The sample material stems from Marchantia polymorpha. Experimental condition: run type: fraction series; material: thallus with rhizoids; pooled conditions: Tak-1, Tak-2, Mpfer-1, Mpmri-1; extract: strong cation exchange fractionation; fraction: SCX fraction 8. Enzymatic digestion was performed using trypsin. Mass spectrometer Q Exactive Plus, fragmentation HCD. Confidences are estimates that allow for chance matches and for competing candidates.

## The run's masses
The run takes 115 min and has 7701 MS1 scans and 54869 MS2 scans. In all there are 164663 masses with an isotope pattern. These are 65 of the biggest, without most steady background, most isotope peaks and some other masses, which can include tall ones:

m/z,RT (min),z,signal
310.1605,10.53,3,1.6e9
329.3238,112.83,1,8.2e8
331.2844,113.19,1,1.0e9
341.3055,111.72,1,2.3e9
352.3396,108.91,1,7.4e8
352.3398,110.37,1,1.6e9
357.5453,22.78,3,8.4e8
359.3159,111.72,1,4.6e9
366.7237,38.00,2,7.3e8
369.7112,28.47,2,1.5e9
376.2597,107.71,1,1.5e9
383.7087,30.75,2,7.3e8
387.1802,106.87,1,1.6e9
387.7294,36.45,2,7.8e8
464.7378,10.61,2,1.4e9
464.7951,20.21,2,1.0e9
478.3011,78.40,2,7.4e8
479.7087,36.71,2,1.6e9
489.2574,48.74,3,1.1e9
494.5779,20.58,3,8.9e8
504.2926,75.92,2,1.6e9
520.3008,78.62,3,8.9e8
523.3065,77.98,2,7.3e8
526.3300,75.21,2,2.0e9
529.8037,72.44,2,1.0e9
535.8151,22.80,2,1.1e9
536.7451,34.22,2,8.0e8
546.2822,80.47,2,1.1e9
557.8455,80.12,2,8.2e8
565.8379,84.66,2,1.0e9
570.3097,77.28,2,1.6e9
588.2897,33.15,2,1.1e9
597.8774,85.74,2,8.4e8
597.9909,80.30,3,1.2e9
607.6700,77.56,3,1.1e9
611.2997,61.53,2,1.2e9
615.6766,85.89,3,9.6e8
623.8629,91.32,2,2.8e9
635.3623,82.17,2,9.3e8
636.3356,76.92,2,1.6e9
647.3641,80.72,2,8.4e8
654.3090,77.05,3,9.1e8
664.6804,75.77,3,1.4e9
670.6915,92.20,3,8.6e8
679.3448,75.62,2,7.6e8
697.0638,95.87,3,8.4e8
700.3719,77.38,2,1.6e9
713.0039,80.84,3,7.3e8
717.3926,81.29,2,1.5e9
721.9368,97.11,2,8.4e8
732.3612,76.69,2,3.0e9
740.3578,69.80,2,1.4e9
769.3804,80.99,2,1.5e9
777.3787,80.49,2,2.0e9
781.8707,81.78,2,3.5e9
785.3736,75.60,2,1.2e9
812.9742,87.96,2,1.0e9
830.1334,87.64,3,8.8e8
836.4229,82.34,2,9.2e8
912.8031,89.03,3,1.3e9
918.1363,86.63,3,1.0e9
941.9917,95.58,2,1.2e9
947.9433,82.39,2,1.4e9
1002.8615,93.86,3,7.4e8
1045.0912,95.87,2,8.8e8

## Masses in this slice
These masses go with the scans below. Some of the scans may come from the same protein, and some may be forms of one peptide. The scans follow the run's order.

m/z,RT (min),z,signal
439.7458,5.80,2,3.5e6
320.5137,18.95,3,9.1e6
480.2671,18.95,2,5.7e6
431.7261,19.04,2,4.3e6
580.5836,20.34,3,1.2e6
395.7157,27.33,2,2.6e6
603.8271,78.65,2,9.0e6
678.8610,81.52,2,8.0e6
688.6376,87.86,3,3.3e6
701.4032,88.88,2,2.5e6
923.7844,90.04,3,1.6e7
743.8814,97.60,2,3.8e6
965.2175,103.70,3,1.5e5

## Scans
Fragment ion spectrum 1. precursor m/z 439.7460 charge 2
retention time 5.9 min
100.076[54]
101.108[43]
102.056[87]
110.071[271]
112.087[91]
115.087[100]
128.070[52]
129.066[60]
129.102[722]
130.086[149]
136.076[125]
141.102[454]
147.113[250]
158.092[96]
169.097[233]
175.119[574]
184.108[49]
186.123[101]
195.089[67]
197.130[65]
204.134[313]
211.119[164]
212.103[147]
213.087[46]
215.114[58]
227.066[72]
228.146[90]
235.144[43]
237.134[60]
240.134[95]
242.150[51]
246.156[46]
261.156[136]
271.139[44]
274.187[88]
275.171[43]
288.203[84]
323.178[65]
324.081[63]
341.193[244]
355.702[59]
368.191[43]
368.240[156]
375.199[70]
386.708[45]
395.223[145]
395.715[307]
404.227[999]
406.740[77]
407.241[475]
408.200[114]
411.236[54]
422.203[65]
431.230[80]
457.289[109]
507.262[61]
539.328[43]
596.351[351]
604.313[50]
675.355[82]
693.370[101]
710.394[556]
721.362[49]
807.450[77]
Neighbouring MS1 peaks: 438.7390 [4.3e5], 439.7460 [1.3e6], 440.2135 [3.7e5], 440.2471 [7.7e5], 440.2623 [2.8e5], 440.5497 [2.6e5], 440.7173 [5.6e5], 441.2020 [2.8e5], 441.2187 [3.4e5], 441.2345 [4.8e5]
Ion assignments: y8^2 (404.23) | y1-H2O (129.10) | y7 (710.39) | a2 (141.10) | y6 (596.35) | y2 (204.13) | y8-NH3^2 (395.72) | imm. H (110.07) | y1 (147.11) | y3 (341.19) | b2 (169.10) | y1-NH3 (130.09) | internal PN (212.10) | y7-NH3 (693.37) | y2-H2O (186.12) | b7 (675.36) | prec-NH3^2 (431.23) | y8 (807.45) | internal HG (195.09) | b5-NH3 (422.20) | internal VH (237.13) | y7^2 (355.70) | internal PN-CO (184.11) | internal NGV (271.14) | internal PNGV (368.19) | y5 (539.33) | imm. K (101.11)
Call: APNGVVHGK (99%)

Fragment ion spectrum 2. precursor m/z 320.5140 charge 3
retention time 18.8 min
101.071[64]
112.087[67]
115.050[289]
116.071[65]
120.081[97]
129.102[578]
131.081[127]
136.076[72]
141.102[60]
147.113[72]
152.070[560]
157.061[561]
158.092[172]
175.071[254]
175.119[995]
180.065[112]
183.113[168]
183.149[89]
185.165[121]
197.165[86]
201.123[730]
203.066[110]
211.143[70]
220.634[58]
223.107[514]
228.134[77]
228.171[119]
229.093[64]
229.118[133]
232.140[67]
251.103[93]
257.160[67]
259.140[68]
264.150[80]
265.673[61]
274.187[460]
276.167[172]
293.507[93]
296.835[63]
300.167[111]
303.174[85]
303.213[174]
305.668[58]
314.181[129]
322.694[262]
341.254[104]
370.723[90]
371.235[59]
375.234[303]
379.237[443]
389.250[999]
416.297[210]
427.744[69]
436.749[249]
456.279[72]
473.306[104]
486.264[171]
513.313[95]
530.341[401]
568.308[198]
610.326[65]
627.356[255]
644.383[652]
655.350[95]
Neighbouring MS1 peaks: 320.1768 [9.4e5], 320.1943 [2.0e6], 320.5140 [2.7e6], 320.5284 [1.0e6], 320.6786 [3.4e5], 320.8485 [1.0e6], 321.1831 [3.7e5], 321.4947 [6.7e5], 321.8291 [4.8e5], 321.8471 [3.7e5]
Ion assignments: y1 (175.12) | y5 (644.38) | y6^2 (379.24) | y4 (530.34) | y5^2 (322.69) | y5-NH3 (627.36) | a2 (175.07) | y7^2 (436.75) | y3 (416.30) | y2 (303.21) | y1-NH3 (158.09) | y5-NH3^2 (314.18) | b2 (203.07) | y4-NH3 (513.31) | y6-NH3^2 (370.72) | y7-H2O^2 (427.74) | y4-NH3^2 (257.16) | imm. R-NH3 (112.09) | y4^2 (265.67)
Call: SDLNNLKR (99%)

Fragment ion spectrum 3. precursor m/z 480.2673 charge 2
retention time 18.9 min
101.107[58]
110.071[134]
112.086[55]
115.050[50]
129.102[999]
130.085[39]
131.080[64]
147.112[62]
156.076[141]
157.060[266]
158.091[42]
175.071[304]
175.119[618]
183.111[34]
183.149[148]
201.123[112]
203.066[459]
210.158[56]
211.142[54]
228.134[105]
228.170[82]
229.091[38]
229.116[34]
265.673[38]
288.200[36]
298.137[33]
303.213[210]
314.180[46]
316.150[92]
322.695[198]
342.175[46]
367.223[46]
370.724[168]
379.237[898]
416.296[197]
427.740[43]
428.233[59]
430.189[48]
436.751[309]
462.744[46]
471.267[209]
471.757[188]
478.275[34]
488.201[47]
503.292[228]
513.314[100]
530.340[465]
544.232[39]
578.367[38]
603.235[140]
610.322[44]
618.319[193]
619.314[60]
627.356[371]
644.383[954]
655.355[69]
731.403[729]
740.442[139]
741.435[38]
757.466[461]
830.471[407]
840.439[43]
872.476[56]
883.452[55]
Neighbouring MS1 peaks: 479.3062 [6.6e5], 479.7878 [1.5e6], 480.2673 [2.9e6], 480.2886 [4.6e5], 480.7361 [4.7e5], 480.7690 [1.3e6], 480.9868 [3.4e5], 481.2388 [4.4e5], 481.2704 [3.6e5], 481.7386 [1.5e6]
Same neutral mass as scan 2, at another charge and at about the same time. The peaks in common include scan 2's y2, y3, y4, y4^2, y5, y5^2, y6^2 and y7^2.
Ion assignments: y5 (644.38) | y6^2 (379.24) | y1 (175.12) | y4 (530.34) | y6 (757.47) | b2 (203.07) | y5-NH3 (627.36) | y7^2 (436.75) | a2 (175.07) | y2 (303.21) | y5^2 (322.70) | y3 (416.30) | prec-NH3^2 (471.76) | y6-NH3^2 (370.72) | y6-NH3 (740.44) | internal DL-CO (201.12) | internal LN (228.13) | y4-NH3 (513.31) | b3 (316.15) | y7-NH3^2 (428.23) | imm. K (101.11) | imm. R-NH3 (112.09) | b4 (430.19) | internal LNN (342.18) | y5-NH3^2 (314.18) | y7-H2O^2 (427.74) | y1-NH3 (158.09) | b5 (544.23) | y4^2 (265.67) | internal NN (229.09) | internal DL (229.12) | b3-H2O (298.14)
Call: SDLNNLKR (99%)
Probably mixed in: KVLDQTVR [z=2] - b2 (228.17) | y4 (503.29) | y5 (618.32) | y6 (731.40) | y7 (830.47)

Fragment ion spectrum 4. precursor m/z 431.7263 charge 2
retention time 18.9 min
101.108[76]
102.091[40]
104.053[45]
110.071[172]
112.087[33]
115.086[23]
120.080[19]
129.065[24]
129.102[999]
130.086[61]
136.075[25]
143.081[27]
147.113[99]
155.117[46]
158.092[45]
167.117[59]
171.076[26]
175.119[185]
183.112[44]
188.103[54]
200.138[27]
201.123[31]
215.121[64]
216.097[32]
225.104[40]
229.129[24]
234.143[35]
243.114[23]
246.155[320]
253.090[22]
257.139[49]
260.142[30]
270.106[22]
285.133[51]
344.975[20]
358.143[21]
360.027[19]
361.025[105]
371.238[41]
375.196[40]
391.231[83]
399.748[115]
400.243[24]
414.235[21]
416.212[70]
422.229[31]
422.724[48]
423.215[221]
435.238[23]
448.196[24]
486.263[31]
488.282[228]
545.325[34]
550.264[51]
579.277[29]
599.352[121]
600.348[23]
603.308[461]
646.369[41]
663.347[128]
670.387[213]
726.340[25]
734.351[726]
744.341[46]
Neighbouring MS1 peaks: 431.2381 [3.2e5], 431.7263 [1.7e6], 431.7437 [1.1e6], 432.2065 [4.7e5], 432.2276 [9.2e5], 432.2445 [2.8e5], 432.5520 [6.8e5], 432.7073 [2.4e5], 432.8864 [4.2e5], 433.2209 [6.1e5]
Ion assignments: y6 (734.35) | y5 (603.31) | y2 (246.16) | y4 (488.28) | prec-NH3^2 (423.22) | y1 (175.12) | a1 (101.11) | prec-H2O^2 (422.72) | imm. M (104.05) | y1-NH3 (158.09) | y3 (375.20) | imm. R-NH3 (112.09) | b2 (260.14) | y2-NH3 (229.13) | b2-NH3 (243.11) | b3-NH3 (358.14)
Call: KMDLEAR (99%)

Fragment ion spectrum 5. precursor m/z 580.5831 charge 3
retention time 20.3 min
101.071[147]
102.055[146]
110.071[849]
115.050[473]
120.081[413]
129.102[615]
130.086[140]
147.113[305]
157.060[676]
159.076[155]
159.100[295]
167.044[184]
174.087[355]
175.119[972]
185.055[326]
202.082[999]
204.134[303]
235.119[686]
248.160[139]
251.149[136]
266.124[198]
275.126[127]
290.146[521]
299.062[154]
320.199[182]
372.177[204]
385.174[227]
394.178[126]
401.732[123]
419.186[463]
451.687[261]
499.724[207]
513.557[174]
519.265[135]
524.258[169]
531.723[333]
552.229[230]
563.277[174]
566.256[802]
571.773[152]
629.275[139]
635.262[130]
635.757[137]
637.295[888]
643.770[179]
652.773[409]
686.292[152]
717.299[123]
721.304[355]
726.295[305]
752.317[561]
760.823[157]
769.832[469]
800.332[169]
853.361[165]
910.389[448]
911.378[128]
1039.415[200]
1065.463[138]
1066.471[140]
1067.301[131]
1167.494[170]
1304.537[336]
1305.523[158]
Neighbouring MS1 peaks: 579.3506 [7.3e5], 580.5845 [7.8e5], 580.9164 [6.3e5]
Ion assignments: b2 (202.08) | y1 (175.12) | y5 (637.30) | imm. H (110.07) | y4 (566.26) | internal PH (235.12) | y6 (752.32) | y2 (290.15) | y13^2 (769.83) | y3 (419.19) | y8 (910.39) | imm. F (120.08) | y11^2 (652.77) | a2 (174.09) | y12^2 (721.30) | y11 (1304.54) | b2-NH3 (185.06) | b10^2 (552.23) | internal PHH (372.18) | y9 (1039.42) | internal HQ (266.12) | y11-H2O^2 (643.77) | y13^3 (513.56) | y10 (1167.49) | y7 (853.36) | y13-H2O^2 (760.82) | internal GT (159.08) | imm. Q (101.07) | imm. E (102.06) | internal PHHQE (629.28) | internal HH (275.13)
Call: SNPHHQEGTDAFEDR (99%)

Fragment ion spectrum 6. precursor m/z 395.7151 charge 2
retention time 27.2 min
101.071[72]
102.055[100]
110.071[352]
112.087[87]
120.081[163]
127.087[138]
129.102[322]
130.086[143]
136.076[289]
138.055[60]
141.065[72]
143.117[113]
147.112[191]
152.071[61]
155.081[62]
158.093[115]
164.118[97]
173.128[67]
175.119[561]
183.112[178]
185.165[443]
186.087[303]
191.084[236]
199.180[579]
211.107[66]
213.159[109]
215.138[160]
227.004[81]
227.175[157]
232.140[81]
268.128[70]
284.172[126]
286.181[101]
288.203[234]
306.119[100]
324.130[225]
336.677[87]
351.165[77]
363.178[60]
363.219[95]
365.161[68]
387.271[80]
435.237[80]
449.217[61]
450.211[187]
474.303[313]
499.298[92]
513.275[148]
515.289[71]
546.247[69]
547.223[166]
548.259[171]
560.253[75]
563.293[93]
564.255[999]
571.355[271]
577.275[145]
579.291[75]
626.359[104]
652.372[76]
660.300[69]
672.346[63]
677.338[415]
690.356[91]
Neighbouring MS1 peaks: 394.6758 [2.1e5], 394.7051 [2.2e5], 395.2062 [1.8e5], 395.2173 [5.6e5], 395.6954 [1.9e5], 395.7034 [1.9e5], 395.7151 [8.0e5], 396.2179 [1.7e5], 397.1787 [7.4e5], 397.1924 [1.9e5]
Ion assignments: y5 (564.26) | a2 (199.18) | y1 (175.12) | y6 (677.34) | y4 (450.21) | y5-NH3 (547.22) | b2 (227.18) | y1-NH3 (158.09) | imm. R-NH3 (112.09) | y2 (232.14) | y5-H2O (546.25) | y3 (363.18)
Call: ILNSMGR (99%)

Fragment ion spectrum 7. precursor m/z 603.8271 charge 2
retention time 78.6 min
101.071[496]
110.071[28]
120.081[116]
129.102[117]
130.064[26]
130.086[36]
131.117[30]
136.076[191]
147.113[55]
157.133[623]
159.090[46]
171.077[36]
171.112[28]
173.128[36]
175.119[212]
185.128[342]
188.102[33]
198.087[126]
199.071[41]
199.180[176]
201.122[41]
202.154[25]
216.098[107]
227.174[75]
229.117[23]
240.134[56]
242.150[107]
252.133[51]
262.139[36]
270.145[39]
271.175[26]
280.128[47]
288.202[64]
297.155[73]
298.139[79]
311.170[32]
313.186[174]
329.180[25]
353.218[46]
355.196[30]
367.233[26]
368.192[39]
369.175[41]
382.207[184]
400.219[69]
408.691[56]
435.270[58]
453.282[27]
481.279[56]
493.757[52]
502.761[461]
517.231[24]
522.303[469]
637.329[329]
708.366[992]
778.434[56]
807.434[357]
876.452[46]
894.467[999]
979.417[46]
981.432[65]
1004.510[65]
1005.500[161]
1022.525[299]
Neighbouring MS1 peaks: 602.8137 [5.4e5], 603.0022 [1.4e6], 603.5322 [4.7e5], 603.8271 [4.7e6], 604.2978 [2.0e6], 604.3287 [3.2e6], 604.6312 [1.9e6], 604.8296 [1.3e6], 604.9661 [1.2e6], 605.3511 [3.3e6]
Ion assignments: y8 (894.47) | y6 (708.37) | a2 (157.13) | imm. Q (101.07) | y4 (522.30) | y9-H2O^2 (502.76) | y7 (807.43) | b2 (185.13) | y5 (637.33) | y9 (1022.53) | y1 (175.12) | b4-H2O (382.21) | b3 (313.19) | y9-NH3 (1005.50) | internal QS-H2O (198.09) | imm. F (120.08) | internal LQ (242.15) | internal QS (216.10) | b4 (400.22) | y9-H2O (1004.51) | y2 (288.20) | y3 (435.27) | b5-H2O (481.28) | y8-H2O (876.45) | internal QS-CO (188.10) | internal LQS-H2O (311.17) | internal VA (171.11) | y2-NH3 (271.18) | internal LQS (329.18)
Call: ALQSVADSFLR (99%)

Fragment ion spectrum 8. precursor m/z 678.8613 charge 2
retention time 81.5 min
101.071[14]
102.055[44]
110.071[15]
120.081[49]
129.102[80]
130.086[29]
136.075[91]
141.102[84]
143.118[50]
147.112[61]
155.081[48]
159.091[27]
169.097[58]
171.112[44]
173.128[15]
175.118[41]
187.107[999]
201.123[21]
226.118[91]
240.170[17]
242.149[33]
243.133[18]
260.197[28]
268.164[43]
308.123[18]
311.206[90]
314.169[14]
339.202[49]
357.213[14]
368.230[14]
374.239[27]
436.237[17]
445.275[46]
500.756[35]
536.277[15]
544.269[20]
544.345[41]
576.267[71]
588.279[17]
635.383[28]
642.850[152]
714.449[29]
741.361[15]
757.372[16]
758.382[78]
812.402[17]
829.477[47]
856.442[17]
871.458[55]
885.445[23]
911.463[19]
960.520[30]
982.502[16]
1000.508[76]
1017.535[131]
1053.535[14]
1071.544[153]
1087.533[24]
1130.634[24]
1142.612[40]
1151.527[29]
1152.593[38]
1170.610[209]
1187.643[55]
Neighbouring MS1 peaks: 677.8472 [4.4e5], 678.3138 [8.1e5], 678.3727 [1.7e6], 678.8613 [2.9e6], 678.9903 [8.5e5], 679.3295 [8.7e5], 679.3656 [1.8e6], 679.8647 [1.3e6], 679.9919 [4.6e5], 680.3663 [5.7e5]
Ion assignments: y2 (187.11) | b11 (1170.61) | b10 (1071.54) | b7 (758.38) | b9 (1000.51) | y2-H2O (169.10) | b8 (871.46) | internal GL-CO (143.12) | y4-H2O (339.20) | imm. E (102.06) | internal GL (171.11) | y3-H2O (268.16) | a11 (1142.61) | b11-H2O (1152.59) | b9^2 (500.76) | imm. W (159.09) | internal LE (243.13) | b8^2 (436.24) | b5 (588.28) | b9-H2O (982.50) | b10^2 (536.28) | b7-NH3 (741.36) | b10-H2O (1053.54) | y4 (357.21) | internal LEA (314.17)
Call: KWSGEGLLEAVPA (99%)

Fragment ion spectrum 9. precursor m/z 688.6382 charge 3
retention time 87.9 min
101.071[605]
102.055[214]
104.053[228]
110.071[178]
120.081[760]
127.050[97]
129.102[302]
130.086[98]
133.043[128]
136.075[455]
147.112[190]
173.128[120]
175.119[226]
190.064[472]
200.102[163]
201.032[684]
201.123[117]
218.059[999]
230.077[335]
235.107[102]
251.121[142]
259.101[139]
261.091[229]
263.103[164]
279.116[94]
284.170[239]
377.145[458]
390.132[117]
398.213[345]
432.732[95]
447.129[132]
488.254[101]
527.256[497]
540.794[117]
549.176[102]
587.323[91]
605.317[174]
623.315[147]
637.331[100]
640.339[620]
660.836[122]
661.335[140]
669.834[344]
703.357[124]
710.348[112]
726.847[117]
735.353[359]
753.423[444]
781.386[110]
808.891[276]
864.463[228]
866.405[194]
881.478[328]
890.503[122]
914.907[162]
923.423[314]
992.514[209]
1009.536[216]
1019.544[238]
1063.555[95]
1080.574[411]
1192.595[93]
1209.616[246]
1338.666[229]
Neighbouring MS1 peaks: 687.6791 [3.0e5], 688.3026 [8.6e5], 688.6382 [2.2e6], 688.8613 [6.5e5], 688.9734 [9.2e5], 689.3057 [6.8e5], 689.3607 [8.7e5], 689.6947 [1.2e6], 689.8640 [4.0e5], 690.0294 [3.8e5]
Ion assignments: b2 (218.06) | imm. F (120.08) | y5 (640.34) | imm. Q (101.07) | y4 (527.26) | a2 (190.06) | internal NDF (377.15) | y6 (753.42) | y9 (1080.57) | y12^2 (735.35) | y3 (398.21) | y11^2 (669.83) | internal ND (230.08) | y7 (881.48) | y15^2 (923.42) | y1-H2O (129.10) | y13^2 (808.89) | y10 (1209.62) | y2 (284.17) | y11 (1338.67) | internal ME (261.09) | y7-NH3 (864.46) | imm. M (104.05) | y8 (1009.54) | imm. E (102.06) | y8-NH3 (992.51) | y14^2 (866.41) | y1 (147.11) | imm. H (110.07) | y10^2 (605.32) | internal DF (263.10) | internal AQ (200.10) | y15-NH3^2 (914.91) | y5-NH3 (623.32) | internal FM-CO (251.12) | y11-H2O^2 isotope (661.34) | b4 (447.13) | imm. C(cam) (133.04) | y11-H2O^2 (660.84) | internal MEE (390.13) | y9^2 (540.79) | y12-NH3^2 (726.85) | internal DF-CO (235.11) | y1-NH3 (130.09) | y7-NH3^2 (432.73) | y9-NH3 (1063.56) | internal FM (279.12) | y10-NH3 (1192.60)
Call: GC(cam)NDFMEEAQQLLENHK as its M+1 isotope (99%)

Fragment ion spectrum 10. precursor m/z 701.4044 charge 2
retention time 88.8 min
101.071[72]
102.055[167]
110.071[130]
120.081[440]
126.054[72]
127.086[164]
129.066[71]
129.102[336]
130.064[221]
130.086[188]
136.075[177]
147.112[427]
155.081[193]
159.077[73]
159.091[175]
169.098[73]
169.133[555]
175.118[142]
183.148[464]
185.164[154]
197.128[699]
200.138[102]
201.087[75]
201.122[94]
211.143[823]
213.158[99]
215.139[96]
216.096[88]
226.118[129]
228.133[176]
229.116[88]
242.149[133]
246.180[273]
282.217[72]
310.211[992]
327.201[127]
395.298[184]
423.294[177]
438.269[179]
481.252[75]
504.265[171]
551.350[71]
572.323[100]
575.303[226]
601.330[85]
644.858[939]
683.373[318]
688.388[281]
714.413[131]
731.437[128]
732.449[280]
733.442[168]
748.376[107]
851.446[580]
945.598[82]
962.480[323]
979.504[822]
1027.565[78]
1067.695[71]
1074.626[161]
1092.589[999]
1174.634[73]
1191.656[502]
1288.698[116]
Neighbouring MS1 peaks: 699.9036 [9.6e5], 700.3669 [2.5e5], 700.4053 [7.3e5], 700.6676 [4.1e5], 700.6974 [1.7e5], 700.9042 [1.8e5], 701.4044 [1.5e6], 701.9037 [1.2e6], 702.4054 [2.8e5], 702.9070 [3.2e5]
Ion assignments: y9 (1092.59) | b3 (310.21) | y11^2 (644.86) | b2 (211.14) | y8 (979.50) | internal PV (197.13) | y7 (851.45) | internal PV-CO (169.13) | y10 (1191.66) | a2 (183.15) | y1 (147.11) | y1-H2O (129.10) | y8-NH3 (962.48) | y6 (688.39) | y2 (246.18) | y5 (575.30) | y1-NH3 (130.09) | a4 (395.30) | internal PVIQ (438.27) | b4 (423.29) | imm. Y (136.08) | y4 (504.27) | imm. E (102.06) | internal VI-CO (185.16) | internal IQ (242.15) | b6 (714.41) | y11 (1288.70) | internal VI (213.16) | internal EV-CO (201.12) | internal EV (229.12) | internal PVIQY (601.33) | y8-H2O^2 (481.25) | internal AE (201.09) | y10-NH3 (1174.63) | a3 (282.22) | imm. Q (101.07) | b5 (551.35)
Call: LPVIQYLAEEVK (99%)

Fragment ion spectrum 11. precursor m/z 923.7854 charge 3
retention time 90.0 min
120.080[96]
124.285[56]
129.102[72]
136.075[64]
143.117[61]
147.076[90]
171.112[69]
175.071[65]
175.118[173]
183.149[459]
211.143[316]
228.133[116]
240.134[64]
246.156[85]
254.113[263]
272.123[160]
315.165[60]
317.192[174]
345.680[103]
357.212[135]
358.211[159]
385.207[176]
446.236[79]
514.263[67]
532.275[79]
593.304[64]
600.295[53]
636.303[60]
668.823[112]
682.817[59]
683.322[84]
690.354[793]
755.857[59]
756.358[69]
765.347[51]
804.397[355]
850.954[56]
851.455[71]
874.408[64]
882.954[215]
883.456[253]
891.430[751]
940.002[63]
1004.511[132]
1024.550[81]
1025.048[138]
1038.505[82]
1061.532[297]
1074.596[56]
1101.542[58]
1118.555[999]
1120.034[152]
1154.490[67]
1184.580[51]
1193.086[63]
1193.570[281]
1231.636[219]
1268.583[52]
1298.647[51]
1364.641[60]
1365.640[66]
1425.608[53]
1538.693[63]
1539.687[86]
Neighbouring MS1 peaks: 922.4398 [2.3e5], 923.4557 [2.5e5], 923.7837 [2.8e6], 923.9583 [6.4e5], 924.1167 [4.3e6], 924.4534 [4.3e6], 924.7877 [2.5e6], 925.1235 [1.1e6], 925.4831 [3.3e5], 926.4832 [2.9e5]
Ion assignments: y11 (1118.56) | y6 (690.35) | y8 (891.43) | internal PI-CO (183.15) | y7 (804.40) | internal PI (211.14) | y10 (1061.53) | b3-H2O (254.11) | y12 (1231.64) | b4 (385.21) | y3 (317.19) | y1 (175.12) | b3 (272.12) | internal PIF (358.21) | a4 (357.21) | y9 (1004.51) | internal LGG (228.13) | y6^2 (345.68) | imm. F (120.08) | a2 (147.08) | b14 isotope (1539.69) | y2 (246.16) | y4 (446.24) | b5 (532.28) | internal GL (171.11) | b5-H2O (514.26) | b2 (175.07) | y8-NH3 (874.41) | imm. Y (136.08) | y5 (593.30) | b14 (1538.69) | internal GL-CO (143.12) | internal PIFYD (636.30) | internal EKG (315.17) | b13 (1425.61) | internal PIFYDE (765.35)
Call: SSPIFYDEKGEDGLLGGLSNPFEAAR (99%)

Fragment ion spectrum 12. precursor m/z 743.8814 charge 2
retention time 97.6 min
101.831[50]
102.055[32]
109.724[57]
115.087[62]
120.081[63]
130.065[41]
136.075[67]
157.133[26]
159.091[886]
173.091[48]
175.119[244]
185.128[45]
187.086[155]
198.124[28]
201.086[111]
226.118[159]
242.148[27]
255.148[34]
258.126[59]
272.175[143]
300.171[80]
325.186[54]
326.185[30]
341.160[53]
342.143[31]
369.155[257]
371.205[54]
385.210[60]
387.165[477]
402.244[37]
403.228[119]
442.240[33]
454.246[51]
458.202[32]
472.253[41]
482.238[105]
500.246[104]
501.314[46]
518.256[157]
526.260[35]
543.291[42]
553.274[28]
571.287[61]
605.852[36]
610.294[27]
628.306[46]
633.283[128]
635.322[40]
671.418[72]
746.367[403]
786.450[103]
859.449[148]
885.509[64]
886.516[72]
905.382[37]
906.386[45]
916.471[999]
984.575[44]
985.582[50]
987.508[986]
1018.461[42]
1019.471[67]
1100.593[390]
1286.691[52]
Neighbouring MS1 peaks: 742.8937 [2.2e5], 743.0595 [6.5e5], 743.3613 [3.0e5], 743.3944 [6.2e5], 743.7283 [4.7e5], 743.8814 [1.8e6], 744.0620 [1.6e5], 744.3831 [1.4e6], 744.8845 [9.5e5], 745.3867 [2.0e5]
Ion assignments: y8 (916.47) | y9 (987.51) | imm. W (159.09) | b3 (387.17) | y6 (746.37) | y10 (1100.59) | b3-H2O (369.16) | y1 (175.12) | y4 (518.26) | y7 (859.45) | internal WL-CO (272.18) | y5 (633.28) | y3 (403.23) | b2 (201.09) | b4-H2O (482.24) | b4 (500.25) | internal WL (300.17) | b5 (571.29) | internal AWL (371.21) | a2 (173.09) | b6 (628.31) | internal LA (185.13) | a5 (543.29) | a4 (472.25) | y11-NH3^2 (635.32) | internal AWLA (442.24) | a1 (102.06) | b5-H2O (553.27) | internal LAG (242.15) | b6-H2O (610.29) | internal LA-CO (157.13)
Call: EAWLAGIIDDLDR (99%)
Probably mixed in: SPAEVEEYLPQVVDGIVGGIR [z=3] - y4 (402.24) | y5 (501.31) | y7 (671.42) | y8 (786.45) | y9 (885.51) | b8 (905.38) | y10 (984.58)

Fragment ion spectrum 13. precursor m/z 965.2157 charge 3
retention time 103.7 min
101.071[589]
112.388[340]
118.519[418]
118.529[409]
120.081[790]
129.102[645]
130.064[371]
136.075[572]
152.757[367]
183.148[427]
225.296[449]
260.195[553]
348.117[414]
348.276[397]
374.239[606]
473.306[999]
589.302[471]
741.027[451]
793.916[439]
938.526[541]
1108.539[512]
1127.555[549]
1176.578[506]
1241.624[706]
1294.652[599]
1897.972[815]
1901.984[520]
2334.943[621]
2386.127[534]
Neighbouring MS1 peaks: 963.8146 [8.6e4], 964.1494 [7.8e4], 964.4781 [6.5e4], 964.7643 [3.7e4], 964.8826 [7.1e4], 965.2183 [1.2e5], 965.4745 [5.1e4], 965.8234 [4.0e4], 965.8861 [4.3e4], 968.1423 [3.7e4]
Ion assignments: nothing assigned
Call: unknown

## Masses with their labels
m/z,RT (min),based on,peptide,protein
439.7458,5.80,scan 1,APNGVVHGK,anthranilate synthase (A0A176WQ25)
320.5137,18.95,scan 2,SDLNNLKR,Vesicle transport v-SNARE N-terminal domain-containing protein (A0AAF6APK3)
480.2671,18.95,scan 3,SDLNNLKR,Vesicle transport v-SNARE N-terminal domain-containing protein (A0AAF6APK3)
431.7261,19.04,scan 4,KMDLEAR,Vesicle transport v-SNARE N-terminal domain-containing protein (A0AAF6APK3)
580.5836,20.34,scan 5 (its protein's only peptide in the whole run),SNPHHQEGTDAFEDR,Centromere/kinetochore protein zw10 homolog (A0AAF6B160) (rests on one peptide)
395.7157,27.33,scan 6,ILNSMGR,Vesicle transport v-SNARE N-terminal domain-containing protein (A0AAF6APK3)
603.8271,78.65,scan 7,ALQSVADSFLR,Conserved oligomeric Golgi complex subunit 8 (A0A176W1I7)
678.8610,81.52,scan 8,KWSGEGLLEAVPA,anthranilate synthase (A0A176WQ25)
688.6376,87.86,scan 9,GC(cam)NDFMEEAQQLLENHK as its M+1 isotope,Conserved oligomeric Golgi complex subunit 8 (A0A176W1I7)
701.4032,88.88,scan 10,LPVIQYLAEEVK,Conserved oligomeric Golgi complex subunit 8 (A0A176W1I7)
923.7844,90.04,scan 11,SSPIFYDEKGEDGLLGGLSNPFEAAR,anthranilate synthase (A0A176WQ25)
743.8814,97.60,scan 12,EAWLAGIIDDLDR,Conserved oligomeric Golgi complex subunit 8 (A0A176W1I7)
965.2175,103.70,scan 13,unlabelled,-

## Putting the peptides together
- Scans 1, 8 and 11: 3 peptides of anthranilate synthase (AXG93_1550s1130, A0A176WQ25). These scans cover residues 172-206 and 273-285 of its 285 residues.
- Scans 2, 3, 4 and 6: 3 peptides of Vesicle transport v-SNARE N-terminal domain-containing protein (Mp_1g12970, A0AAF6APK3). These scans cover residues 54-60, 79-86 and 184-190 of its 223 residues.
- Scans 7, 9, 10 and 12: 4 peptides of Conserved oligomeric Golgi complex subunit 8 (AXG93_4413s1060, A0A176W1I7). These scans cover residues 97-113, 164-175, 225-237 and 431-441 of its 588 residues.